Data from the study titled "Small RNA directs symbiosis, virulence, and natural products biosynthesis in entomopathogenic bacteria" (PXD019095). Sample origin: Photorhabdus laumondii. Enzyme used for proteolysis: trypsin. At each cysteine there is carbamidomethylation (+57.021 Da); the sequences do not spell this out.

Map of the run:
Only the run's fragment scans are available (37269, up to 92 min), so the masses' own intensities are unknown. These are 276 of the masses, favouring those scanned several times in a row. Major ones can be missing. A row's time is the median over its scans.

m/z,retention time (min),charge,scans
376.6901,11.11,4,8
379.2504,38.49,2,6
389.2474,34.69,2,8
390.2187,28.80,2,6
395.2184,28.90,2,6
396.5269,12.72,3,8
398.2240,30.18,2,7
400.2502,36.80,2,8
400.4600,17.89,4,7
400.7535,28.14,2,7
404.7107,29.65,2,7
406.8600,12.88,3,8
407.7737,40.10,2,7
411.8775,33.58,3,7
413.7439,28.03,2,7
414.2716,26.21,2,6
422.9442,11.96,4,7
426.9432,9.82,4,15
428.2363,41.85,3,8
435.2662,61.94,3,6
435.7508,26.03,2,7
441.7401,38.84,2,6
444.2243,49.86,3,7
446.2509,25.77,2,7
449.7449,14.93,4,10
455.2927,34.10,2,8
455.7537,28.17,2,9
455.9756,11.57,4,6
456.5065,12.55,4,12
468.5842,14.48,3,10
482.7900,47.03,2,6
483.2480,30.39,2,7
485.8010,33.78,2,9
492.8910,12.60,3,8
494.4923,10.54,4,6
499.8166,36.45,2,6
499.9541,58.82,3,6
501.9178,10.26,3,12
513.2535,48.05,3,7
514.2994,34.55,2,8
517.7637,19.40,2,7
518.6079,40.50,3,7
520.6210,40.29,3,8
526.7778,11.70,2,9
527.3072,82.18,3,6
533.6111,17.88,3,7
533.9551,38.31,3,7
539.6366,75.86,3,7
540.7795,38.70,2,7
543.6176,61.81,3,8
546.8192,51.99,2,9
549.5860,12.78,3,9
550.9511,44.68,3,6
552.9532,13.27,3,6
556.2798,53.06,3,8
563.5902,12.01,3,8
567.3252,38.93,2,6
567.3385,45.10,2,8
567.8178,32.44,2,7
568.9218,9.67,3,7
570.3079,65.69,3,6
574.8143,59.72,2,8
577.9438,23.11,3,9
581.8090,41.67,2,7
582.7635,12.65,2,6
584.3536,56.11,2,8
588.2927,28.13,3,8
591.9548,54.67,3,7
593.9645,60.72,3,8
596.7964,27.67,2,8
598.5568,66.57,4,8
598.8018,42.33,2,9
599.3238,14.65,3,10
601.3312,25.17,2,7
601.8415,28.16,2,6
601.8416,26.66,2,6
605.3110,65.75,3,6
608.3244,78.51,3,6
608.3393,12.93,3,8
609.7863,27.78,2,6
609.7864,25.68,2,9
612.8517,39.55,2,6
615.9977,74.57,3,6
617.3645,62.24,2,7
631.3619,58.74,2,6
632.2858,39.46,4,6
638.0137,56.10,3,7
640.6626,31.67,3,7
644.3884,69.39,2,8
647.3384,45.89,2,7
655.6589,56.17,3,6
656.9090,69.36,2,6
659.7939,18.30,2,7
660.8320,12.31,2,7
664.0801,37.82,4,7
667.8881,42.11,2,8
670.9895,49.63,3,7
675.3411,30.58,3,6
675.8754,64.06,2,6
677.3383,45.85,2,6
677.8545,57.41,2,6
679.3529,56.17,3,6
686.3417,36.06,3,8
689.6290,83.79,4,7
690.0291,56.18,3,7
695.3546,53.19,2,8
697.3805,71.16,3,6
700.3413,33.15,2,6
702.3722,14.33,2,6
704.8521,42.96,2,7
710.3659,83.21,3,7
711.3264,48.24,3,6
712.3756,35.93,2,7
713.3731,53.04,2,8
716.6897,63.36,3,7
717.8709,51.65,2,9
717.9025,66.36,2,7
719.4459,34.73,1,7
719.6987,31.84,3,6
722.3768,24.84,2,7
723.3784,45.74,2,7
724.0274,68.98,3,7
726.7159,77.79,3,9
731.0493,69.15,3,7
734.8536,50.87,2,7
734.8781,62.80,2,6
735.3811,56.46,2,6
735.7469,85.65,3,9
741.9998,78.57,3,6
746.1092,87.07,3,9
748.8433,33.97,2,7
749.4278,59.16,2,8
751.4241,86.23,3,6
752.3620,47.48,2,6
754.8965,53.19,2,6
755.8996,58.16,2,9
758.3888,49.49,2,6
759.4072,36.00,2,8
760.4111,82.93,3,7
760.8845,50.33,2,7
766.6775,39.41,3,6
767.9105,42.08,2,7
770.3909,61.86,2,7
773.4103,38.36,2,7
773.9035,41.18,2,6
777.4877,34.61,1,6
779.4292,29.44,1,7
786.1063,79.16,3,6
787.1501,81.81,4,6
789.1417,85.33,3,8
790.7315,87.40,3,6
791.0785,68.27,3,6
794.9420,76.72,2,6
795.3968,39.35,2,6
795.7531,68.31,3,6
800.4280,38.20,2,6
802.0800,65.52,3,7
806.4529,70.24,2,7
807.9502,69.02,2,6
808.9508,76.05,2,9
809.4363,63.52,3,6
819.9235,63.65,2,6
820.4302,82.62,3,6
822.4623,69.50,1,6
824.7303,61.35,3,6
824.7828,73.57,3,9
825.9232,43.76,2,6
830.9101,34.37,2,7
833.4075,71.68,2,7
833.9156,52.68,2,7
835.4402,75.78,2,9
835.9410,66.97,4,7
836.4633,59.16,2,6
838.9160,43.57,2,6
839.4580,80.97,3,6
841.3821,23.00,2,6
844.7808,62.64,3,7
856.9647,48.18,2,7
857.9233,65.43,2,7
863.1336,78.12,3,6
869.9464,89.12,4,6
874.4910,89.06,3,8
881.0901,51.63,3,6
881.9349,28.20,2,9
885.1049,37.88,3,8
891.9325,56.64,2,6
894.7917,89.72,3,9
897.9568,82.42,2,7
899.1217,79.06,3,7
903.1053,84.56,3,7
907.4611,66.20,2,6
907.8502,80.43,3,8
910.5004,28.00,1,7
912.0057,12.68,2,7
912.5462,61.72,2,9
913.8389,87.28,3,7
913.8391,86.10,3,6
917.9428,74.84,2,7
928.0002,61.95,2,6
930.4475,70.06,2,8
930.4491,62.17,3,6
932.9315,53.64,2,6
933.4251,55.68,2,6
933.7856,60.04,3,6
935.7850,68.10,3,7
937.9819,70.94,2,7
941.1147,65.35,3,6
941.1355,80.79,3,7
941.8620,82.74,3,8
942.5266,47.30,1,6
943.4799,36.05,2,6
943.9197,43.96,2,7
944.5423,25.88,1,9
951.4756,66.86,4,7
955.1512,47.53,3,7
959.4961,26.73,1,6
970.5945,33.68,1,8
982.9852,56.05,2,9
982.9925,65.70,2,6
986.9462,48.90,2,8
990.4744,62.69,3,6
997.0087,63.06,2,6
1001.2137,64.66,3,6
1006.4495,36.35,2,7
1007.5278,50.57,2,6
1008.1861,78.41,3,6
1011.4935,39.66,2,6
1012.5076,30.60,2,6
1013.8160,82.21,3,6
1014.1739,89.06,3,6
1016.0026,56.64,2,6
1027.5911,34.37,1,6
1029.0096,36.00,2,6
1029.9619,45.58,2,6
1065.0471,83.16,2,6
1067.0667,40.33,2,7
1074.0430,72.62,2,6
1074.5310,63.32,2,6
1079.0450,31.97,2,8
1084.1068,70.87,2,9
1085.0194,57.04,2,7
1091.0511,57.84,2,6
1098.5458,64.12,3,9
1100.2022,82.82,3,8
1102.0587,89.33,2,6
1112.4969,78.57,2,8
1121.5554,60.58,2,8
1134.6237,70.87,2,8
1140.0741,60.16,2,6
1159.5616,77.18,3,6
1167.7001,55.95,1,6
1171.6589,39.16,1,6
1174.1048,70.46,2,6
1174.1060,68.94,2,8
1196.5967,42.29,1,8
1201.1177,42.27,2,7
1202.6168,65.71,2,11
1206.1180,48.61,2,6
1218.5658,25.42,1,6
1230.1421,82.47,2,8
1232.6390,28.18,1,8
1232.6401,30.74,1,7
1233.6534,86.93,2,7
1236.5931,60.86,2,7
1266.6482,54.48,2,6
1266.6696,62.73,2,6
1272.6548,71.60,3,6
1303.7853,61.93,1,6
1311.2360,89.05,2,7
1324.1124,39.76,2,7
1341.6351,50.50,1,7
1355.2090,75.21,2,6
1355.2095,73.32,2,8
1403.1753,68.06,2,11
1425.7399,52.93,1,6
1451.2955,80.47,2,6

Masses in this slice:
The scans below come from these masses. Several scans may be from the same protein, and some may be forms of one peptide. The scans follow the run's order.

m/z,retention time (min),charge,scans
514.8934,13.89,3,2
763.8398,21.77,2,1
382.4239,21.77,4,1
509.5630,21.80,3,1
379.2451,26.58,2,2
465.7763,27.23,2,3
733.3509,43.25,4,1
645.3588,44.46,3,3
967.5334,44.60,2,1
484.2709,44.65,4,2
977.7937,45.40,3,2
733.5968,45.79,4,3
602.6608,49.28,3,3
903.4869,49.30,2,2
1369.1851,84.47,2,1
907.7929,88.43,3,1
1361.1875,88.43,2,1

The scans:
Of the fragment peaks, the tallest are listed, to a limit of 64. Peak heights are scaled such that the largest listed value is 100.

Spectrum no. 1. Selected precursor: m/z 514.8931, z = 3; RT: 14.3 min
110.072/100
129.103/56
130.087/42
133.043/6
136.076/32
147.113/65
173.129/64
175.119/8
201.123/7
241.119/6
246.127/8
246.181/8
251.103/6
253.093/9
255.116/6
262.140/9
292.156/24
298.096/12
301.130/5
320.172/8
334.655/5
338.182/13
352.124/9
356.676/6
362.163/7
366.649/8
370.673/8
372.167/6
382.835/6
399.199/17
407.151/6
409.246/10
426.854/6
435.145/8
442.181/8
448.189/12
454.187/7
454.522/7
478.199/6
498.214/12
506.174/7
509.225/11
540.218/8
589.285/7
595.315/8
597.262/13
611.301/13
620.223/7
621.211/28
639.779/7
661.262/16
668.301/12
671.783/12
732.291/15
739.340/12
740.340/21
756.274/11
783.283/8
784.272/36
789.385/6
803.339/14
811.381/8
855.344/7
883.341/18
Match: SIHCLEAAM(+15.99)DHDK
Conf.: 0.99
From: Lon protease (lon, A0A6L9JIZ3)
Peak identities:
110.07 → immonium H
129.10 → y(1)-H2O+
130.09 → y(1)-NH3+
133.04 → immonium C(cam)
147.11 → y(1)+
173.13 → a(2)+
201.12 → b(2)+
253.09 → internal DH
262.14 → y(2)+
298.10 → internal HC
320.17 → b(3)-H2O+
334.66 → y(6)-CH4SO++
338.18 → b(3)+
366.65 → y(6)++
370.67 → b(6)++
399.20 → y(3)+
448.19 → y(11)+++
498.21 → b(4)+
540.22 → internal HCLE
597.26 → y(5)-CH4SO+
611.30 → b(5)+
639.78 → y(11)-CH4SO++
661.26 → y(5)+
668.30 → y(6)-CH4SO+
671.78 → y(11)++
739.34 → y(7)-CH4SO+
740.34 → b(6)+
803.34 → y(7)+
811.38 → b(7)+

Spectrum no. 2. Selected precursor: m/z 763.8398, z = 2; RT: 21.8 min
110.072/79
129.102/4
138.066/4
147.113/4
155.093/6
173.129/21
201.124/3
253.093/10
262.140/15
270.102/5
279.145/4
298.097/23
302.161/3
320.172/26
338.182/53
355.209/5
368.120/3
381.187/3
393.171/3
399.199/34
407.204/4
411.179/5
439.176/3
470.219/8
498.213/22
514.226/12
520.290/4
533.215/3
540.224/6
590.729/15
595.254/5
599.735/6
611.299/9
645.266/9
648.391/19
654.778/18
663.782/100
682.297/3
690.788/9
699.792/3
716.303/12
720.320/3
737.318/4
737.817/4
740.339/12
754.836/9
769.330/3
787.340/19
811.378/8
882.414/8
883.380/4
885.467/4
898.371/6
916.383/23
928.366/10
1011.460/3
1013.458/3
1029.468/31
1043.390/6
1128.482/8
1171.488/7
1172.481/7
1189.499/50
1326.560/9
Relative to scan 1, the neutral mass is about 15.99 Da lighter. The peaks in common include that scan's b(3)+, b(4)+, b(5)+, b(6)+, b(7)+, y(1)+, y(2)+ and y(3)+. Shifted by that mass, divided by the ion's charge: that scan's y(5)+ to 645.27, y(7)+ to 787.34, y(11)++ to 663.78.
Match: SIHCLEAAMDHDK
Conf.: 0.99
From: Lon protease (lon, A0A6L9JIZ3)
Peak identities:
110.07 → immonium H
129.10 → y(1)-H2O+
147.11 → y(1)+
173.13 → a(2)+
201.12 → b(2)+
253.09 → internal DH
262.14 → y(2)+
270.10 → internal HC-CO
298.10 → internal HC
320.17 → b(3)-H2O+
338.18 → b(3)+
368.12 → internal DHD
381.19 → y(3)-H2O+
399.20 → y(3)+
411.18 → internal IHC
470.22 → a(4)+
498.21 → b(4)+
514.23 → y(4)+
540.22 → internal HCLE
595.25 → y(10)++
611.30 → b(5)+
645.27 → y(5)+
654.78 → y(11)-H2O++
663.78 → y(11)++
690.79 → b(12)++
716.30 → y(6)+
720.32 → y(12)++
740.34 → b(6)+
754.84 → parent-H2O++
769.33 → y(7)-H2O+
787.34 → y(7)+
811.38 → b(7)+
882.41 → b(8)+
898.37 → y(8)-H2O+
916.38 → y(8)+
1011.46 → y(9)-H2O+
1013.46 → b(9)+
1029.47 → y(9)+
1128.48 → b(10)+
1171.49 → y(10)-H2O+
1172.48 → y(10)-NH3+
1189.50 → y(10)+
1326.56 → y(11)+

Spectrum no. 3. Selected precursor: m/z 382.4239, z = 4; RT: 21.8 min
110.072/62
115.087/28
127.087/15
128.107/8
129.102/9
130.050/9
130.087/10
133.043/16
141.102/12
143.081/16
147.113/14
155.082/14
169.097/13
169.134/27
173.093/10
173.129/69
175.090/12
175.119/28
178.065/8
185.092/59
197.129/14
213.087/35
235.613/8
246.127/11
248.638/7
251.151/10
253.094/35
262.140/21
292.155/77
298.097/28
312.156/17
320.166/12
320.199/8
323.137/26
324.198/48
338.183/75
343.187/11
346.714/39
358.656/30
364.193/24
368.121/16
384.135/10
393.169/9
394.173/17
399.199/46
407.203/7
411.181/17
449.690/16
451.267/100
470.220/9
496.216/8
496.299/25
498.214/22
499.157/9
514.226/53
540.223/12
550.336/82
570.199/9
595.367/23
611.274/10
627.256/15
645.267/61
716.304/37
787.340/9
The same neutral mass as scan 2, in a different charge state and at about the same time. Recurring here: that scan's b(4)+, y(1)+, y(2)+, y(3)+, y(4)+, y(5)+, y(6)+ and y(7)+.
Match: SIHCLEAAMDHDK
Conf.: 0.99
From: Lon protease (lon, A0A6L9JIZ3)
Peak identities:
110.07 → immonium H
129.10 → y(1)-H2O+
130.09 → y(1)-NH3+
133.04 → immonium C(cam)
147.11 → y(1)+
173.13 → a(2)+
262.14 → y(2)+
323.14 → y(5)++
338.18 → b(3)+
358.66 → y(6)++
368.12 → internal DHD
384.14 → internal MDH
394.17 → y(7)++
399.20 → y(3)+
411.18 → internal IHC
449.69 → y(8)-H2O++
470.22 → a(4)+
496.22 → y(4)-H2O+
498.21 → b(4)+
499.16 → internal MDHD
514.23 → y(4)+
540.22 → internal HCLE
627.26 → y(5)-H2O+
645.27 → y(5)+
716.30 → y(6)+
787.34 → y(7)+

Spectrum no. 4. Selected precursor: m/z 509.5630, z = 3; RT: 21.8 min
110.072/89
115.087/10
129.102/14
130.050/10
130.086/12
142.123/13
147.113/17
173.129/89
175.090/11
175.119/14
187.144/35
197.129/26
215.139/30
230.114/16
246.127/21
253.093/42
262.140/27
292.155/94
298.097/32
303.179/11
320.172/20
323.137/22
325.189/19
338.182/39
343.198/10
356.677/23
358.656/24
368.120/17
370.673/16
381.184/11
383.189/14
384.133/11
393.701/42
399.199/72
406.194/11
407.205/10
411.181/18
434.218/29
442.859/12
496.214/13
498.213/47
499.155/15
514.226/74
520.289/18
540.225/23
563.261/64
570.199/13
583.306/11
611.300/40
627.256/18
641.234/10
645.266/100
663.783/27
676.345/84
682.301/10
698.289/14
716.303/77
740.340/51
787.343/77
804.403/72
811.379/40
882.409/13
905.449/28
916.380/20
The same neutral mass as scan 3, in a different charge state and at about the same time. Shared peaks include scan 3's y(2)+, y(3)+, y(4)+, y(5)+, y(5)++, y(6)+, y(6)++ and y(7)+.
Match: SIHCLEAAMDHDK
Conf.: 0.99
From: Lon protease (lon, A0A6L9JIZ3)
Peak identities:
110.07 → immonium H
129.10 → y(1)-H2O+
130.09 → y(1)-NH3+
147.11 → y(1)+
173.13 → a(2)+
253.09 → internal DH
262.14 → y(2)+
298.10 → internal HC
320.17 → b(3)-H2O+
323.14 → y(5)++
338.18 → b(3)+
358.66 → y(6)++
368.12 → internal DHD
370.67 → b(6)++
381.18 → y(3)-H2O+
384.13 → internal MDH
399.20 → y(3)+
406.19 → b(7)++
411.18 → internal IHC
442.86 → y(11)+++
496.21 → y(4)-H2O+
498.21 → b(4)+
499.16 → internal MDHD
514.23 → y(4)+
540.23 → internal HCLE
583.31 → a(5)+
611.30 → b(5)+
627.26 → y(5)-H2O+
645.27 → y(5)+
663.78 → y(11)++
698.29 → y(6)-H2O+
716.30 → y(6)+
740.34 → b(6)+
787.34 → y(7)+
811.38 → b(7)+
882.41 → b(8)+
916.38 → y(8)+
Further peaks fit a co-eluting peptide: LTQIEMQR, 2+, precursor 509.77. Ions: y(1)+ 175.12, b(2)+ 215.14, y(2)+ 303.18, b(3)+ 343.20, y(3)+ 434.22, y(4)+ 563.26, y(5)+ 676.35, y(6)+ 804.40, y(7)+ 905.45

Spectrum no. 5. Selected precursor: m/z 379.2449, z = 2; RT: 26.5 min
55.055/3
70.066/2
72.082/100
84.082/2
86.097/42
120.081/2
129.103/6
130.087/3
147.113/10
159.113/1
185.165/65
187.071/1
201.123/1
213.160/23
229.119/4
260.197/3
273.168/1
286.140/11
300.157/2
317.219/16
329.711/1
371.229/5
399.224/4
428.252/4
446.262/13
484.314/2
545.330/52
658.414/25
Match: VLVEGLK
Conf.: 0.99
From: Lon protease (lon, A0A6L9JIZ3)
Peak identities:
72.08 → immonium V
84.08 → immonium K-NH3
86.10 → immonium L/I
129.10 → y(1)-H2O+
130.09 → y(1)-NH3+
147.11 → y(1)+
185.17 → a(2)+
187.07 → internal EG
201.12 → internal VE-CO
213.16 → b(2)+
229.12 → internal VE
260.20 → y(2)+
273.17 → y(5)++
286.14 → internal VEG
300.16 → internal EGL
317.22 → y(3)+
329.71 → y(6)++
399.22 → internal LVEG
428.25 → y(4)-H2O+
446.26 → y(4)+
545.33 → y(5)+
658.41 → y(6)+

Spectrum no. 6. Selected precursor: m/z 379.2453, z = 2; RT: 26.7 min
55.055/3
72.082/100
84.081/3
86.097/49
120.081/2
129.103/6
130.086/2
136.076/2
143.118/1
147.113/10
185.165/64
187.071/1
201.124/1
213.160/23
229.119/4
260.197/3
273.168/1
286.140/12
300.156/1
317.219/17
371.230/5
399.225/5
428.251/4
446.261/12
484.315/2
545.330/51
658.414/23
Same precursor as scan 5 and at about the same time. The peaks in common include that scan's b(2)+, y(1)+, y(2)+, y(3)+, y(4)+, y(5)+, y(5)++ and y(6)+.
Match: VLVEGLK
Conf.: 0.99
From: Lon protease (lon, A0A6L9JIZ3)
Peak identities:
72.08 → immonium V
84.08 → immonium K-NH3
86.10 → immonium L/I
129.10 → y(1)-H2O+
130.09 → y(1)-NH3+
147.11 → y(1)+
185.17 → a(2)+
187.07 → internal EG
201.12 → internal VE-CO
213.16 → b(2)+
229.12 → internal VE
260.20 → y(2)+
273.17 → y(5)++
286.14 → internal VEG
300.16 → internal EGL
317.22 → y(3)+
399.23 → internal LVEG
428.25 → y(4)-H2O+
446.26 → y(4)+
545.33 → y(5)+
658.41 → y(6)+

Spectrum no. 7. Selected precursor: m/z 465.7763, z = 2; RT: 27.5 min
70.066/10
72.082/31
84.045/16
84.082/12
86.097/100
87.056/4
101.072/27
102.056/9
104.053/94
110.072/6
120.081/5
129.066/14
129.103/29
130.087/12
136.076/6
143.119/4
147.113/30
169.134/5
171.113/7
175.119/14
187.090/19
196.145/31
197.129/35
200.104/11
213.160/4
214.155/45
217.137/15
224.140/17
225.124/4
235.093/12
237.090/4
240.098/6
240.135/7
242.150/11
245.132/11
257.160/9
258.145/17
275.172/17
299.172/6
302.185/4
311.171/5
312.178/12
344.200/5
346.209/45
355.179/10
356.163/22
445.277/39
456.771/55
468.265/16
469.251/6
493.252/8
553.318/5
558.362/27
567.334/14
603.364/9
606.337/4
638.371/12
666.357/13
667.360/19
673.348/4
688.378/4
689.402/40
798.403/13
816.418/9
Match: QIMLVAQK
Conf.: 0.99
From: Lon protease (lon, A0A6L9JIZ3)
Peak identities:
72.08 → immonium V
84.05 → immonium Q-NH3
84.08 → immonium K-NH3
86.10 → immonium L/I
101.07 → a(1)+
104.05 → immonium M
129.10 → y(1)-H2O+
130.09 → y(1)-NH3+
143.12 → internal VA-CO
147.11 → y(1)+
171.11 → internal VA
200.10 → internal AQ
213.16 → internal LV
214.16 → a(2)+
217.14 → internal IM-CO
224.14 → b(2)-H2O+
225.12 → b(2)-NH3+
242.15 → b(2)+
245.13 → internal IM
257.16 → y(2)-H2O+
258.15 → y(2)-NH3+
275.17 → y(2)+
299.17 → internal VAQ
344.20 → internal MLV
346.21 → y(3)+
355.18 → b(3)-H2O+
356.16 → b(3)-NH3+
445.28 → y(4)+
456.77 → parent-H2O++
468.27 → b(4)-H2O+
469.25 → b(4)-NH3+
558.36 → y(5)+
567.33 → b(5)-H2O+
638.37 → b(6)-H2O+
689.40 → y(6)+

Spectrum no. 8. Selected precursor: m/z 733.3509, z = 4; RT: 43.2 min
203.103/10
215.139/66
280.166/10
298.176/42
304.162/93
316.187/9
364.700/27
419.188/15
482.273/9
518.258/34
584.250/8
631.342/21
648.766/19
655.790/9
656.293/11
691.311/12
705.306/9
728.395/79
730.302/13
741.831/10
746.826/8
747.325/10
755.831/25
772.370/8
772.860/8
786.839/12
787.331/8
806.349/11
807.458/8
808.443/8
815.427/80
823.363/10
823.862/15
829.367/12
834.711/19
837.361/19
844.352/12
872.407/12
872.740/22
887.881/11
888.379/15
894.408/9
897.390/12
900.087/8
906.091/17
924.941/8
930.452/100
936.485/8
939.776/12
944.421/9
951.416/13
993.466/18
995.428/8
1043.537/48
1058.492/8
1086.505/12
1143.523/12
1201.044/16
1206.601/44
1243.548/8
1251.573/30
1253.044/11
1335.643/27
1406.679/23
Match: ITTLTDNGEHFSAHAEYLDSPIVDER
Conf.: 0.99
From: Lon protease (lon, A0A6L9JIZ3)
Peak identities:
203.10 → internal TT
215.14 → b(2)+
298.18 → b(3)-H2O+
304.16 → y(2)+
316.19 → b(3)+
364.70 → y(6)++
419.19 → y(3)+
518.26 → y(4)+
631.34 → y(5)+
728.40 → y(6)+
772.37 → y(13)++
772.86 → y(13)++ isotope
815.43 → y(7)+
834.71 → y(22)+++
872.41 → y(23)+++
872.74 → y(23)+++ isotope
906.09 → y(24)+++
924.94 → y(16)++
930.45 → y(8)+
939.78 → y(25)+++
944.42 → b(17)++
993.47 → y(17)++
1043.54 → y(9)+
1058.49 → b(19)++
1086.51 → y(19)++
1143.52 → y(20)++
1201.04 → y(21)++
1206.60 → y(10)+
1251.57 → y(22)++
1335.64 → y(11)+
1406.68 → y(12)+

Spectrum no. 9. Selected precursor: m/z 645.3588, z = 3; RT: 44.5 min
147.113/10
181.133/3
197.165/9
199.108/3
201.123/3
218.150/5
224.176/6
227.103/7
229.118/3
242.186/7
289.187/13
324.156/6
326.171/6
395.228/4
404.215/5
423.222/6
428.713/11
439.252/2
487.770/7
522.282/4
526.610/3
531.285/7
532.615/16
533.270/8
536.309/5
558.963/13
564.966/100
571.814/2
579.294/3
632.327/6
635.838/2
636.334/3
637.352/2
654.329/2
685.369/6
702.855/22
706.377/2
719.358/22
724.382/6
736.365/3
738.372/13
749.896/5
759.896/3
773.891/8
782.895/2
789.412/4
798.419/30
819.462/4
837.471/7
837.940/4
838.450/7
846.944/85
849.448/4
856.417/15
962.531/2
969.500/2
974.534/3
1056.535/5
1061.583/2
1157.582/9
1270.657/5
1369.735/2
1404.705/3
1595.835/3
Match: KIPPEVLTSLHSVEDAAK
Conf.: 0.99
From: Lon protease (lon, A0A6L9JIZ3)
Peak identities:
147.11 → y(1)+
199.11 → internal PE-CO
201.12 → y(2)-NH3+
218.15 → y(2)+
224.18 → b(2)-H2O+
227.10 → internal PE
229.12 → internal EV
242.19 → b(2)+
289.19 → y(3)+
324.16 → internal PPE
326.17 → internal PEV
404.22 → y(4)+
423.22 → internal PPEV
428.71 → y(8)++
439.25 → internal PEVL
532.62 → y(15)+++
536.31 → internal PPEVL
564.97 → y(16)+++
579.29 → y(11)++
632.33 → y(6)+
635.84 → y(12)++
636.33 → y(12)++ isotope
637.35 → internal PPEVLT
685.37 → y(13)++
719.36 → y(7)+
749.90 → y(14)++
789.41 → y(15)-H2O++
798.42 → y(15)++
837.94 → y(16)-H2O++
838.45 → y(16)-H2O++ isotope
846.94 → y(16)++
856.42 → y(8)+
969.50 → y(9)+
1056.54 → y(10)+
1157.58 → y(11)+
1270.66 → y(12)+
1369.74 → y(13)+
1595.84 → y(15)+

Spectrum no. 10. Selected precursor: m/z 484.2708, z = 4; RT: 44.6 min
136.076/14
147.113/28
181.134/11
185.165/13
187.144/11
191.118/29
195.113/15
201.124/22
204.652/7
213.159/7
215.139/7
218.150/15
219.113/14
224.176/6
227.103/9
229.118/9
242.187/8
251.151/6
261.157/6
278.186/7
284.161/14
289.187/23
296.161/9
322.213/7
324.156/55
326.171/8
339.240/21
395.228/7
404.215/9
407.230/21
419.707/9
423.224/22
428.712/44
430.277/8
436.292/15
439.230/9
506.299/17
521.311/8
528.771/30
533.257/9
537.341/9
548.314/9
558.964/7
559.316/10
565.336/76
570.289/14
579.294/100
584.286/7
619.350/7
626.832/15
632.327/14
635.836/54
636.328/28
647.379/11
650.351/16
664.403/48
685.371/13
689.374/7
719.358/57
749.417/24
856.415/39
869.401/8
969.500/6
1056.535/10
Same neutral mass as scan 9, at another charge and at about the same time. The peaks in common include that scan's y(7)+, y(8)+, y(8)++, y(9)+, y(10)+, y(11)++, y(12)++ and y(13)++.
Match: KIPPEVLTSLHSVEDAAK
Conf.: 0.99
From: Lon protease (lon, A0A6L9JIZ3)
Peak identities:
147.11 → y(1)+
185.17 → internal VL-CO
187.14 → internal LT-CO
195.11 → internal PP
201.12 → y(2)-NH3+
213.16 → internal VL
215.14 → internal LT
218.15 → y(2)+
224.18 → b(2)-H2O+
227.10 → internal PE
229.12 → internal EV
242.19 → b(2)+
251.15 → internal LH
289.19 → y(3)+
322.21 → b(3)-NH3+
324.16 → internal PPE
326.17 → internal PEV
339.24 → b(3)+
404.22 → y(4)+
419.71 → y(8)-H2O++
423.22 → internal PPEV
428.71 → y(8)++
436.29 → b(4)+
439.23 → internal TSLH
528.77 → y(10)++
533.26 → y(5)+
537.34 → a(5)+
548.31 → b(5)-NH3+
565.34 → b(5)+
570.29 → y(11)-H2O++
579.29 → y(11)++
626.83 → y(12)-H2O++
632.33 → y(6)+
635.84 → y(12)++
636.33 → y(12)++ isotope
647.38 → b(6)-NH3+
664.40 → b(6)+
685.37 → y(13)++
719.36 → y(7)+
856.42 → y(8)+
969.50 → y(9)+
1056.54 → y(10)+

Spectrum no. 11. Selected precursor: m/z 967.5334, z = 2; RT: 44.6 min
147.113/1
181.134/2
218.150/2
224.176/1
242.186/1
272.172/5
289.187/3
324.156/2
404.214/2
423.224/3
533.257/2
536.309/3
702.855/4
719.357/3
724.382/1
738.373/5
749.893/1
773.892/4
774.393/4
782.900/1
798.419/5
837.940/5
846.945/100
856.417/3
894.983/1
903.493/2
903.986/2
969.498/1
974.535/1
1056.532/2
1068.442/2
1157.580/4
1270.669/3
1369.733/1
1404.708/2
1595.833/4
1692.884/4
The same neutral mass as scan 10, at another charge and at about the same time. Recurring here: that scan's y(2)+, y(3)+, y(4)+, y(5)+, y(7)+, y(8)+, y(9)+ and y(10)+.
Match: KIPPEVLTSLHSVEDAAK
Conf.: 0.99
From: Lon protease (lon, A0A6L9JIZ3)
Peak identities:
147.11 → y(1)+
218.15 → y(2)+
224.18 → b(2)-H2O+
242.19 → b(2)+
289.19 → y(3)+
324.16 → internal PPE
404.21 → y(4)+
423.22 → internal PPEV
533.26 → y(5)+
536.31 → internal PPEVL
719.36 → y(7)+
749.89 → y(14)++
798.42 → y(15)++
837.94 → y(16)-H2O++
846.95 → y(16)++
856.42 → y(8)+
903.49 → y(17)++
903.99 → y(17)++ isotope
969.50 → y(9)+
1056.53 → y(10)+
1157.58 → y(11)+
1270.67 → y(12)+
1369.73 → y(13)+
1595.83 → y(15)+
1692.88 → y(16)+

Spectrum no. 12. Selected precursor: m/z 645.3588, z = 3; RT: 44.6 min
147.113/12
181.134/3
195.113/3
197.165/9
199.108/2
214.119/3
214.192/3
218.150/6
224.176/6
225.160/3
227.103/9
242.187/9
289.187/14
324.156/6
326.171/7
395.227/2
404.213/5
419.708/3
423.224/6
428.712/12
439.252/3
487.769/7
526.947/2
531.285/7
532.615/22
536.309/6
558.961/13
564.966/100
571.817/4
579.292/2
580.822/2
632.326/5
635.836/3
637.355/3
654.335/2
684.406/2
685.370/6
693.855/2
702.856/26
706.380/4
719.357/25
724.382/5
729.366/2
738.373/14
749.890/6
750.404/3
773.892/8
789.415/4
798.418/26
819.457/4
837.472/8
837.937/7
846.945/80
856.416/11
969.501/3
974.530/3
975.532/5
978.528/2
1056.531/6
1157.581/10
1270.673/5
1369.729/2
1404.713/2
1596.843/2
The same precursor as scan 9 and at about the same time. Recurring here: that scan's y(12)++, y(13)+, y(13)++, y(14)++, y(15)++, y(15)+++, y(16)++ and y(16)+++.
Match: KIPPEVLTSLHSVEDAAK
Conf.: 0.99
From: Lon protease (lon, A0A6L9JIZ3)
Peak identities:
147.11 → y(1)+
195.11 → internal PP
199.11 → internal PE-CO
214.19 → a(2)+
218.15 → y(2)+
224.18 → b(2)-H2O+
225.16 → b(2)-NH3+
227.10 → internal PE
242.19 → b(2)+
289.19 → y(3)+
324.16 → internal PPE
326.17 → internal PEV
404.21 → y(4)+
419.71 → y(8)-H2O++
423.22 → internal PPEV
428.71 → y(8)++
439.25 → internal PEVL
532.62 → y(15)+++
536.31 → internal PPEVL
564.97 → y(16)+++
579.29 → y(11)++
632.33 → y(6)+
635.84 → y(12)++
637.36 → internal PPEVLT
685.37 → y(13)++
719.36 → y(7)+
749.89 → y(14)++
750.40 → y(14)++ isotope
789.42 → y(15)-H2O++
798.42 → y(15)++
837.94 → y(16)-H2O++
846.95 → y(16)++
856.42 → y(8)+
969.50 → y(9)+
1056.53 → y(10)+
1157.58 → y(11)+
1270.67 → y(12)+
1369.73 → y(13)+

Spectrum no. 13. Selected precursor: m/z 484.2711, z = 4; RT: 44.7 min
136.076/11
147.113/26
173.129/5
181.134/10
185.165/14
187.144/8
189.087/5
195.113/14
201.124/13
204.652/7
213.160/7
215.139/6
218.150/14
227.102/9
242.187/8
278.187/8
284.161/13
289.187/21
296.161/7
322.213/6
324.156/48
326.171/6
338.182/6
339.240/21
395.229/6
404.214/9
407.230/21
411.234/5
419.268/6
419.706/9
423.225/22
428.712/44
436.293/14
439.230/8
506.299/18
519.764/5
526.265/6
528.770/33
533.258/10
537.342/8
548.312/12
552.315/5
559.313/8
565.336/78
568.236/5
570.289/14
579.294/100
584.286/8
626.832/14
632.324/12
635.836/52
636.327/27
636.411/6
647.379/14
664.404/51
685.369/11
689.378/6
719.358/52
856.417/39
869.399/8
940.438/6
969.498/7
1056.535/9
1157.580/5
Same neutral mass as scan 9, in a different charge state and at about the same time. The peaks in common include that scan's y(8)+, y(8)++, y(9)+, y(10)+, y(11)+, y(11)++, y(12)++ and y(13)++.
Match: KIPPEVLTSLHSVEDAAK
Conf.: 0.99
From: Lon protease (lon, A0A6L9JIZ3)
Peak identities:
147.11 → y(1)+
185.17 → internal VL-CO
187.14 → internal LT-CO
189.09 → internal TS
195.11 → internal PP
201.12 → y(2)-NH3+
213.16 → internal VL
215.14 → internal LT
218.15 → y(2)+
227.10 → internal PE
242.19 → b(2)+
289.19 → y(3)+
322.21 → b(3)-NH3+
324.16 → internal PPE
326.17 → internal PEV
338.18 → internal SLH
339.24 → b(3)+
404.21 → y(4)+
419.27 → b(4)-NH3+
419.71 → y(8)-H2O++
423.23 → internal PPEV
428.71 → y(8)++
436.29 → b(4)+
439.23 → internal TSLH
519.76 → y(10)-H2O++
528.77 → y(10)++
533.26 → y(5)+
537.34 → a(5)+
548.31 → b(5)-NH3+
565.34 → b(5)+
570.29 → y(11)-H2O++
579.29 → y(11)++
626.83 → y(12)-H2O++
632.32 → y(6)+
635.84 → y(12)++
636.41 → a(6)+
647.38 → b(6)-NH3+
664.40 → b(6)+
685.37 → y(13)++
719.36 → y(7)+
856.42 → y(8)+
969.50 → y(9)+
1056.54 → y(10)+
1157.58 → y(11)+

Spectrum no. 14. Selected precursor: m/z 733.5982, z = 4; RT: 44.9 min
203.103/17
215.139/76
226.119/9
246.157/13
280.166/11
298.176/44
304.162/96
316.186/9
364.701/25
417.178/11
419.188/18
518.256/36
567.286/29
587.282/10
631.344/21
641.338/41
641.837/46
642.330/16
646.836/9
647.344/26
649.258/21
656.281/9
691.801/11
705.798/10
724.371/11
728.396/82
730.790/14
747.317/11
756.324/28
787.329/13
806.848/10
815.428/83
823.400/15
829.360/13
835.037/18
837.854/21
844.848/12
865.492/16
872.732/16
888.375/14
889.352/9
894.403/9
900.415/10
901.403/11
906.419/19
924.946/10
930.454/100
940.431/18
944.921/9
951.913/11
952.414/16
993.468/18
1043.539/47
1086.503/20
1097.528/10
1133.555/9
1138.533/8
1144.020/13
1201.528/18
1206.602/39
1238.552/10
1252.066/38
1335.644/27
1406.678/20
Relative to scan 8, this peptide measures about 0.99 Da heavier. The peaks in common include that scan's y(8)+, y(9)+, y(10)+, y(11)+, y(12)+, y(16)++, y(17)++ and y(19)++. Moved by the same mass, divided by the ion's charge: that scan's b(17)++ to 944.92, y(20)++ to 1144.02, y(21)++ to 1201.53, y(22)++ to 1252.07, y(22)+++ to 835.04.
Match: ITTLTDN(+0.98)GEHFSAHAEYLDSPIVDER
Conf.: 0.90
From: Lon protease (lon, A0A6L9JIZ3)
Peak identities:
203.10 → internal TT
215.14 → b(2)+
298.18 → b(3)-H2O+
304.16 → y(2)+
316.19 → b(3)+
364.70 → y(6)++
419.19 → y(3)+
518.26 → y(4)+
631.34 → y(5)+
728.40 → y(6)+
815.43 → y(7)+
835.04 → y(22)+++
872.73 → y(23)+++
906.42 → y(24)+++
924.95 → y(16)++
930.45 → y(8)+
944.92 → b(17)++
993.47 → y(17)++
1043.54 → y(9)+
1086.50 → y(19)++
1144.02 → y(20)++
1201.53 → y(21)++
1206.60 → y(10)+
1252.07 → y(22)++
1335.64 → y(11)+
1406.68 → y(12)+

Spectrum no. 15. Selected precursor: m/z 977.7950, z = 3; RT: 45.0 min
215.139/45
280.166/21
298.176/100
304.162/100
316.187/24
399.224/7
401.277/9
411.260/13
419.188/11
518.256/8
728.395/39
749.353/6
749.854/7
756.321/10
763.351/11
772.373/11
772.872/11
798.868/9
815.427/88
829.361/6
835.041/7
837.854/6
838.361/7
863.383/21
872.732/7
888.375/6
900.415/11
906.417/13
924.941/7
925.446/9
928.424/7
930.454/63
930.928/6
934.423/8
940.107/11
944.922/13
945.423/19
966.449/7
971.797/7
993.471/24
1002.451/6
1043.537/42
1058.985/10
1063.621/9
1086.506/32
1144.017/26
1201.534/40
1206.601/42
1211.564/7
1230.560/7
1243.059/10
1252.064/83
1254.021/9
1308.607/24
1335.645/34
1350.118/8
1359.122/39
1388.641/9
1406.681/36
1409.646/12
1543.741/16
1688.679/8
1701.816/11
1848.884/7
The same neutral mass as scan 14, in a different charge state and at about the same time. Shared peaks include that scan's y(16)++, y(17)++, y(19)++, y(20)++, y(21)++, y(22)++, y(23)+++ and y(24)+++.
Match: ITTLTDN(+0.98)GEHFSAHAEYLDSPIVDER
Conf.: 0.90
From: Lon protease (lon, A0A6L9JIZ3)
Peak identities:
215.14 → b(2)+
298.18 → b(3)-H2O+
304.16 → y(2)+
316.19 → b(3)+
411.26 → b(4)-H2O+
419.19 → y(3)+
518.26 → y(4)+
728.40 → y(6)+
763.35 → b(14)++
772.37 → y(13)++
772.87 → y(13)++ isotope
798.87 → b(15)++
815.43 → y(7)+
863.38 → b(16)++
872.73 → y(23)+++
906.42 → y(24)+++
924.94 → y(16)++
925.45 → y(16)++ isotope
928.42 → b(9)-H2O+
930.45 → y(8)+
940.11 → y(25)+++
944.92 → b(17)++
945.42 → b(17)++ isotope
971.80 → parent-H2O+++
993.47 → y(17)++
1043.54 → y(9)+
1058.99 → b(19)++
1086.51 → y(19)++
1144.02 → y(20)++
1201.53 → y(21)++
1206.60 → y(10)+
1230.56 → b(11)+
1243.06 → y(22)-H2O++
1252.06 → y(22)++
1308.61 → y(23)++
1335.65 → y(11)+
1350.12 → y(24)-H2O++
1359.12 → y(24)++
1388.64 → b(13)+
1406.68 → y(12)+
1409.65 → y(25)++
1543.74 → y(13)+
1701.82 → y(15)+
1848.88 → y(16)+

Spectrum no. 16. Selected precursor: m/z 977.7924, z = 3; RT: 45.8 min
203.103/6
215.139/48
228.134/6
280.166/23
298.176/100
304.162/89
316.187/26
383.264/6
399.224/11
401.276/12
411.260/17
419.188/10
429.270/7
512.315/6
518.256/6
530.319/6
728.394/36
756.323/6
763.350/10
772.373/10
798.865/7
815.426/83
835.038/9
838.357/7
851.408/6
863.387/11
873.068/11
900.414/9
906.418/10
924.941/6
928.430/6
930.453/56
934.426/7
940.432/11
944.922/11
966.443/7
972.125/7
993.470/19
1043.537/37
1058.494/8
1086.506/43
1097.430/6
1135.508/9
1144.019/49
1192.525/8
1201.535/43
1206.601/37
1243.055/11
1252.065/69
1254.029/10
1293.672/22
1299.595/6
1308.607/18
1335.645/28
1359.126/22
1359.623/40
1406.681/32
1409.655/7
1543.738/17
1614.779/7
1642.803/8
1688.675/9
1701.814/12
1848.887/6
Match: ITTLTDN(+0.98)GEHFSAHAEYLDSPIVDER
Conf.: 0.40
From: Lon protease (lon, A0A6L9JIZ3), if the peptide is right
Peak identities:
203.10 → internal TT
215.14 → b(2)+
298.18 → b(3)-H2O+
304.16 → y(2)+
316.19 → b(3)+
401.28 → a(4)+
411.26 → b(4)-H2O+
419.19 → y(3)+
429.27 → b(4)+
518.26 → y(4)+
530.32 → b(5)+
728.39 → y(6)+
763.35 → b(14)++
772.37 → y(13)++
798.87 → b(15)++
815.43 → y(7)+
851.41 → y(15)++
863.39 → b(16)++
906.42 → y(24)+++
924.94 → y(16)++
928.43 → b(9)-H2O+
930.45 → y(8)+
944.92 → b(17)++
972.13 → parent-NH3+++
993.47 → y(17)++
1043.54 → y(9)+
1086.51 → y(19)++
1135.51 → y(20)-NH3++
1144.02 → y(20)++
1192.53 → y(21)-H2O++
1201.54 → y(21)++
1206.60 → y(10)+
1243.06 → y(22)-H2O++
1252.07 → y(22)++
1299.60 → b(12)-H2O+
1308.61 → y(23)++
1335.65 → y(11)+
1359.13 → y(24)++
1359.62 → y(24)++ isotope
1406.68 → y(12)+
1409.66 → y(25)++
1543.74 → y(13)+
1614.78 → y(14)+
1701.81 → y(15)+
1848.89 → y(16)+

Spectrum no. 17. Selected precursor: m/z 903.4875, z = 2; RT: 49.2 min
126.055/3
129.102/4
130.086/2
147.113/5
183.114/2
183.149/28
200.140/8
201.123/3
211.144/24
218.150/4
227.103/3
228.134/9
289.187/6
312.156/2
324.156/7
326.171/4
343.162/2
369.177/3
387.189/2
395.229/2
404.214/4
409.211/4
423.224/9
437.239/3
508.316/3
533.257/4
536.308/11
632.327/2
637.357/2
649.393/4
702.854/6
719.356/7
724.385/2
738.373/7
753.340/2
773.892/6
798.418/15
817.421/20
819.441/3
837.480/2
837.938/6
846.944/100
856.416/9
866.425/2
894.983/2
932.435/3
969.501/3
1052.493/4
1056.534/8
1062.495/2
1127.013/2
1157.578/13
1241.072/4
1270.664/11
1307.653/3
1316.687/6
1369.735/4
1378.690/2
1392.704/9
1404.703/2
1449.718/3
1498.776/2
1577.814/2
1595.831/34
Compared with scan 11, the neutral mass is about 128.09 Da lighter. Shared peaks include scan 11's y(9)+, y(10)+, y(11)+, y(12)+, y(13)+, y(15)+, y(15)++ and y(16)++.
Match: IPPEVLTSLHSVEDAAK
Conf.: 0.99
From: Lon protease (lon, A0A6L9JIZ3)
Peak identities:
129.10 → y(1)-H2O+
130.09 → y(1)-NH3+
147.11 → y(1)+
183.15 → a(2)+
200.14 → y(2)-H2O+
201.12 → y(2)-NH3+
211.14 → b(2)+
218.15 → y(2)+
227.10 → internal PE
289.19 → y(3)+
324.16 → internal PPE
326.17 → internal PEV
387.19 → y(4)-NH3+
404.21 → y(4)+
423.22 → internal PPEV
437.24 → b(4)+
508.32 → a(5)+
533.26 → y(5)+
536.31 → b(5)+
632.33 → y(6)+
637.36 → b(12)++
649.39 → b(6)+
719.36 → y(7)+
798.42 → y(15)++
837.48 → b(8)+
837.94 → y(16)-H2O++
846.94 → y(16)++
856.42 → y(8)+
969.50 → y(9)+
1056.53 → y(10)+
1157.58 → y(11)+
1270.66 → y(12)+
1369.74 → y(13)+
1498.78 → y(14)+
1577.81 → y(15)-H2O+
1595.83 → y(15)+

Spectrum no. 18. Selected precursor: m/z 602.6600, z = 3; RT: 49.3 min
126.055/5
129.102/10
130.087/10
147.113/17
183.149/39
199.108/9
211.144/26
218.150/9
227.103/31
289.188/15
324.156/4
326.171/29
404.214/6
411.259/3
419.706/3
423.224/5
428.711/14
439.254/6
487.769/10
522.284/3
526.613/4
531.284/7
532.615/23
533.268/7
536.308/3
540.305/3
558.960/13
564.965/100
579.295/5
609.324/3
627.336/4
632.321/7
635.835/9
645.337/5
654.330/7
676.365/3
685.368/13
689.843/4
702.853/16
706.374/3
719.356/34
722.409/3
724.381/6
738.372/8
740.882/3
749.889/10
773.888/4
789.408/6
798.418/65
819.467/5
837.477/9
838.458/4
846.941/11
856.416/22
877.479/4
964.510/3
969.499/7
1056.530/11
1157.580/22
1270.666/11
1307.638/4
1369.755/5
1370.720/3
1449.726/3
Same neutral mass as scan 17, in a different charge state and at about the same time. The peaks in common include that scan's y(7)+, y(8)+, y(9)+, y(10)+, y(11)+, y(12)+, y(15)++ and y(16)++.
Match: IPPEVLTSLHSVEDAAK
Conf.: 0.99
From: Lon protease (lon, A0A6L9JIZ3)
Peak identities:
129.10 → y(1)-H2O+
130.09 → y(1)-NH3+
147.11 → y(1)+
183.15 → a(2)+
199.11 → internal PE-CO
211.14 → b(2)+
218.15 → y(2)+
227.10 → internal PE
289.19 → y(3)+
324.16 → internal PPE
326.17 → internal PEV
404.21 → y(4)+
419.71 → y(8)-H2O++
423.22 → internal PPEV
428.71 → y(8)++
439.25 → internal PEVL
532.62 → y(15)+++
536.31 → b(5)+
540.31 → internal PEVLT
564.97 → y(16)+++
579.30 → y(11)++
627.34 → internal PEVLTS
632.32 → y(6)+
635.84 → y(12)++
676.37 → y(13)-H2O++
685.37 → y(13)++
719.36 → y(7)+
740.88 → y(14)-H2O++
749.89 → y(14)++
789.41 → y(15)-H2O++
798.42 → y(15)++
819.47 → b(8)-H2O+
837.48 → b(8)+
846.94 → y(16)++
856.42 → y(8)+
969.50 → y(9)+
1056.53 → y(10)+
1157.58 → y(11)+
1270.67 → y(12)+

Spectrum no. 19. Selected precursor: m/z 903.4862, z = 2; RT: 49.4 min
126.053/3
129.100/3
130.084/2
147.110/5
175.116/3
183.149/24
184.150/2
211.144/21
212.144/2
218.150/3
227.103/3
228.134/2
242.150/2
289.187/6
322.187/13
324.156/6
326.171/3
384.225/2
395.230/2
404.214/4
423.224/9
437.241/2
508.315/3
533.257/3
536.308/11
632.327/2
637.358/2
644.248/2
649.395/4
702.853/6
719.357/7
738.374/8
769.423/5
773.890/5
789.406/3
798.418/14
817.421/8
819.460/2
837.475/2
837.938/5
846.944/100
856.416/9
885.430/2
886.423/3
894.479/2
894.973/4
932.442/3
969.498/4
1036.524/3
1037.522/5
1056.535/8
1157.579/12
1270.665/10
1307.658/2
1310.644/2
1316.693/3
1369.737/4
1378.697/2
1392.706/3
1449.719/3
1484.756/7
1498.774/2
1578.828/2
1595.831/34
The same neutral mass as scan 18, in a different charge state and at about the same time. Recurring here: that scan's y(7)+, y(8)+, y(9)+, y(10)+, y(11)+, y(12)+, y(15)++ and y(16)++.
Match: IPPEVLTSLHSVEDAAK
Conf.: 0.99
From: Lon protease (lon, A0A6L9JIZ3)
Peak identities:
129.10 → y(1)-H2O+
130.08 → y(1)-NH3+
147.11 → y(1)+
183.15 → a(2)+
184.15 → a(2)+ isotope
211.14 → b(2)+
212.14 → b(2)+ isotope
218.15 → y(2)+
227.10 → internal PE
289.19 → y(3)+
324.16 → internal PPE
326.17 → internal PEV
404.21 → y(4)+
423.22 → internal PPEV
437.24 → b(4)+
508.32 → a(5)+
533.26 → y(5)+
536.31 → b(5)+
632.33 → y(6)+
637.36 → b(12)++
649.40 → b(6)+
719.36 → y(7)+
789.41 → y(15)-H2O++
798.42 → y(15)++
819.46 → b(8)-H2O+
837.48 → b(8)+
837.94 → y(16)-H2O++
846.94 → y(16)++
856.42 → y(8)+
894.48 → parent-H2O++
894.97 → parent-NH3++
969.50 → y(9)+
1056.54 → y(10)+
1157.58 → y(11)+
1270.67 → y(12)+
1369.74 → y(13)+
1498.77 → y(14)+
1595.83 → y(15)+

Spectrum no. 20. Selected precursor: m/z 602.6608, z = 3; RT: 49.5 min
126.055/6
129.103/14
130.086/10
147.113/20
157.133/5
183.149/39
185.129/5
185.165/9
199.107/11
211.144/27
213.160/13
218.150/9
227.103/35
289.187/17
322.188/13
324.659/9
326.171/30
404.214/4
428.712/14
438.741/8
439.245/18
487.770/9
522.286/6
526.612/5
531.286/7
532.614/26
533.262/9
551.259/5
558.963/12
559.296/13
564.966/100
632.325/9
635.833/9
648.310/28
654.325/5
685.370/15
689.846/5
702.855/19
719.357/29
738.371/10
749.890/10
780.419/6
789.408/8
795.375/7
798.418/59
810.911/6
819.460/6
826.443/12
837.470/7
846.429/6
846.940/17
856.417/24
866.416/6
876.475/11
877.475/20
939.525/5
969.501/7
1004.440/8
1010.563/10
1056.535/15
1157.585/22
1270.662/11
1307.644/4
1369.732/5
The same neutral mass as scan 17, in a different charge state and at about the same time. Recurring here: that scan's y(8)+, y(9)+, y(10)+, y(11)+, y(12)+, y(13)+, y(15)++ and y(16)++.
Match: IPPEVLTSLHSVEDAAK
Conf.: 0.99
From: Lon protease (lon, A0A6L9JIZ3)
Peak identities:
129.10 → y(1)-H2O+
130.09 → y(1)-NH3+
147.11 → y(1)+
183.15 → a(2)+
185.17 → internal VL-CO
199.11 → internal PE-CO
211.14 → b(2)+
213.16 → internal VL
218.15 → y(2)+
227.10 → internal PE
289.19 → y(3)+
326.17 → internal PEV
404.21 → y(4)+
428.71 → y(8)++
532.61 → y(15)+++
533.26 → y(5)+
564.97 → y(16)+++
632.33 → y(6)+
635.83 → y(12)++
685.37 → y(13)++
719.36 → y(7)+
749.89 → y(14)++
789.41 → y(15)-H2O++
798.42 → y(15)++
819.46 → b(8)-H2O+
837.47 → b(8)+
846.94 → y(16)++
856.42 → y(8)+
969.50 → y(9)+
1056.54 → y(10)+
1157.59 → y(11)+
1270.66 → y(12)+
1369.73 → y(13)+

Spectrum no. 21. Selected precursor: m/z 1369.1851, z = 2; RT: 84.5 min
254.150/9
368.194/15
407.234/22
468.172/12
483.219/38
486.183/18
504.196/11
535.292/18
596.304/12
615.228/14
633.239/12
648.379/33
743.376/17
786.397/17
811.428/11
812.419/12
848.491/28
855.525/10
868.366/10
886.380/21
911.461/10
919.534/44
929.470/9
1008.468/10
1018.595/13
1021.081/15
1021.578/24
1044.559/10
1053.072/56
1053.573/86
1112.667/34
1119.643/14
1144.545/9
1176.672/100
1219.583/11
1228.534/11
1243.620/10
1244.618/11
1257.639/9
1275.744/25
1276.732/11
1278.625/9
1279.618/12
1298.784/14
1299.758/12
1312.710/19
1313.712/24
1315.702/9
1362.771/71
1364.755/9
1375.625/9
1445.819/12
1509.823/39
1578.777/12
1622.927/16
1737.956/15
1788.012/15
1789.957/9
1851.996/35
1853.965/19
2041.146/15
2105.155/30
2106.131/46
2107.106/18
Match: EASTDEPGVNDLFSVGTVASILQM(+15.99)LK
Conf.: 0.99
From: Lon protease (lon, A0A6L9JIZ3)
Peak identities:
254.15 → internal PGV
368.19 → internal PGVN
407.23 → y(3)+
483.22 → internal PGVND
486.18 → b(5)-H2O+
504.20 → b(5)+
535.29 → y(4)+
596.30 → internal PGVNDL
615.23 → b(6)-H2O+
633.24 → b(6)+
648.38 → y(5)+
848.49 → y(7)+
855.53 → y(8)-CH4SO+
868.37 → b(9)-H2O+
886.38 → b(9)+
919.53 → y(8)+
1018.60 → y(9)+
1021.08 → y(20)-CH4SO++
1021.58 → y(20)-CH4SO++ isotope
1044.56 → y(20)-NH3++
1053.07 → y(20)++
1053.57 → y(20)++ isotope
1112.67 → y(11)-CH4SO+
1119.64 → y(10)+
1176.67 → y(11)+
1228.53 → b(12)+
1275.74 → y(12)+
1276.73 → y(12)+ isotope
1298.78 → y(13)-CH4SO+
1362.77 → y(13)+
1375.63 → b(13)+
1509.82 → y(14)+
1622.93 → y(15)+
1737.96 → y(16)+
1788.01 → y(17)-CH4SO+
1852.00 → y(17)+
2041.15 → y(20)-CH4SO+
2105.16 → y(20)+
2106.13 → y(20)+ isotope
2107.11 → y(20)+ 2nd isotope

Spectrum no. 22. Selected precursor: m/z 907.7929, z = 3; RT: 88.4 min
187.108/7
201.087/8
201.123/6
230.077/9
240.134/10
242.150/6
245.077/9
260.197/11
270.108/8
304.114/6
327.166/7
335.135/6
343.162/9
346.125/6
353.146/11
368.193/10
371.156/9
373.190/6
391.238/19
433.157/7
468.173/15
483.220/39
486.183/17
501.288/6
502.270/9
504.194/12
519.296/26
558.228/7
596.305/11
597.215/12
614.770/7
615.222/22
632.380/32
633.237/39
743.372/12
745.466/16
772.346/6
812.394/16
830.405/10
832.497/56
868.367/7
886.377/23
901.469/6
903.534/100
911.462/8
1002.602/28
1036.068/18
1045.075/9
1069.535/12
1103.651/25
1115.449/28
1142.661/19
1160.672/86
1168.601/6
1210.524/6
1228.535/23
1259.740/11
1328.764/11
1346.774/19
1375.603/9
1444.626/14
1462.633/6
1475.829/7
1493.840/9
Against scan 21, the neutral mass is about 16.00 Da lighter. The peaks in common include scan 21's b(5)+, b(6)+, b(9)+, b(12)+ and b(13)+. Moved by the same mass: scan 21's y(3)+ to 391.24, y(4)+ to 519.30, y(5)+ to 632.38, y(7)+ to 832.50, y(8)+ to 903.53.
Match: EASTDEPGVNDLFSVGTVASILQMLK
Conf.: 0.99
From: Lon protease (lon, A0A6L9JIZ3)
Peak identities:
187.11 → internal SV
201.09 → b(2)+
201.12 → internal TV
230.08 → internal ND
242.15 → internal LQ
245.08 → internal DE
260.20 → y(2)+
270.11 → b(3)-H2O+
304.11 → internal STD
343.16 → internal NDL
346.13 → internal TDE
368.19 → internal PGVN
371.16 → b(4)-H2O+
373.19 → internal LQM
391.24 → y(3)+
433.16 → internal STDE
483.22 → internal PGVND
486.18 → b(5)-H2O+
501.29 → y(4)-H2O+
502.27 → y(4)-NH3+
504.19 → b(5)+
519.30 → y(4)+
596.31 → internal PGVNDL
615.22 → b(6)-H2O+
632.38 → y(5)+
633.24 → b(6)+
745.47 → y(6)+
832.50 → y(7)+
868.37 → b(9)-H2O+
886.38 → b(9)+
903.53 → y(8)+
1002.60 → y(9)+
1036.07 → y(20)-H2O++
1045.08 → y(20)++
1103.65 → y(10)+
1115.45 → b(11)+
1142.66 → y(11)-H2O+
1160.67 → y(11)+
1210.52 → b(12)-H2O+
1228.54 → b(12)+
1259.74 → y(12)+
1328.76 → y(13)-H2O+
1346.77 → y(13)+
1375.60 → b(13)+
1444.63 → b(14)-H2O+
1462.63 → b(14)+
1475.83 → y(14)-H2O+
1493.84 → y(14)+

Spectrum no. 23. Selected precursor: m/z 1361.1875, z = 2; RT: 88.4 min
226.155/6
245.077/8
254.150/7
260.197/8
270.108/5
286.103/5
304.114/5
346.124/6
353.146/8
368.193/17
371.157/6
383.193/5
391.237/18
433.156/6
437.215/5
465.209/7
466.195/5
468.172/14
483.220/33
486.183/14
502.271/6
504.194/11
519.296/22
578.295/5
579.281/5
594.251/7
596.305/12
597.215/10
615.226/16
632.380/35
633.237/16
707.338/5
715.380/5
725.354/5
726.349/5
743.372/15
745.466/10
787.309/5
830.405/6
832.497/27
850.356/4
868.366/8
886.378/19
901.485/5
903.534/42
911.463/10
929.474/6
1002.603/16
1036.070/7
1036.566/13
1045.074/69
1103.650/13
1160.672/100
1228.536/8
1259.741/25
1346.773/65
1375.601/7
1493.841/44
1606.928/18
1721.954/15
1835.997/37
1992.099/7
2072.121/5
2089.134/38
The same neutral mass as scan 22, at another charge and at about the same time. The peaks in common include scan 22's y(8)+, y(9)+, y(10)+, y(11)+, y(12)+, y(13)+, y(14)+ and y(20)++.
Match: EASTDEPGVNDLFSVGTVASILQMLK
Conf.: 0.99
From: Lon protease (lon, A0A6L9JIZ3)
Peak identities:
245.08 → internal DE
254.15 → internal PGV
260.20 → y(2)+
270.11 → b(3)-H2O+
286.10 → internal STD-H2O
304.11 → internal STD
346.12 → internal TDE
368.19 → internal PGVN
371.16 → b(4)-H2O+
383.19 → internal EPGV
391.24 → y(3)+
433.16 → internal STDE
483.22 → internal PGVND
486.18 → b(5)-H2O+
502.27 → y(4)-NH3+
504.19 → b(5)+
519.30 → y(4)+
596.31 → internal PGVNDL
615.23 → b(6)-H2O+
632.38 → y(5)+
633.24 → b(6)+
745.47 → y(6)+
787.31 → b(8)+
832.50 → y(7)+
868.37 → b(9)-H2O+
886.38 → b(9)+
903.53 → y(8)+
1002.60 → y(9)+
1036.07 → y(20)-H2O++
1036.57 → y(20)-NH3++
1045.07 → y(20)++
1103.65 → y(10)+
1160.67 → y(11)+
1228.54 → b(12)+
1259.74 → y(12)+
1346.77 → y(13)+
1375.60 → b(13)+
1493.84 → y(14)+
1606.93 → y(15)+
1721.95 → y(16)+
1836.00 → y(17)+
1992.10 → y(19)+
2072.12 → y(20)-NH3+
2089.13 → y(20)+

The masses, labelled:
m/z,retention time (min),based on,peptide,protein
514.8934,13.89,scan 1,SIHCLEAAM(+15.99)DHDK,lon
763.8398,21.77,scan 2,SIHCLEAAMDHDK,lon
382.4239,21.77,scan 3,SIHCLEAAMDHDK,lon
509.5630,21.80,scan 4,SIHCLEAAMDHDK,lon
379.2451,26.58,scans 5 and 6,VLVEGLK,lon
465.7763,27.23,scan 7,QIMLVAQK,lon
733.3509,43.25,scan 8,ITTLTDNGEHFSAHAEYLDSPIVDER,lon
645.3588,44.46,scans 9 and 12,KIPPEVLTSLHSVEDAAK,lon
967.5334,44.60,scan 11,KIPPEVLTSLHSVEDAAK,lon
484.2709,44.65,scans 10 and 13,KIPPEVLTSLHSVEDAAK,lon
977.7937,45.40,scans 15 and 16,ITTLTDN(+0.98)GEHFSAHAEYLDSPIVDER,lon
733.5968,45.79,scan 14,ITTLTDN(+0.98)GEHFSAHAEYLDSPIVDER,lon
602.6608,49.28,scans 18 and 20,IPPEVLTSLHSVEDAAK,lon
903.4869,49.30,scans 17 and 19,IPPEVLTSLHSVEDAAK,lon
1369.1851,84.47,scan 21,EASTDEPGVNDLFSVGTVASILQM(+15.99)LK,lon
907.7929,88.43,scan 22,EASTDEPGVNDLFSVGTVASILQMLK,lon
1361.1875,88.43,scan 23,EASTDEPGVNDLFSVGTVASILQMLK,lon

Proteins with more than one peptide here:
- Scans 1, 2, 3, 4, 5, 6, 7, 8, 9, 10, 11, 12, 13, 14, 15, 17, 18, 19, 20, 21, 22 and 23: 7 peptides of Lon protease (lon, A0A6L9JIZ3). These scans cover residues 36-82, 90-96, 100-125 and 147-164 of its 784 residues. Scan 16 may belong here too.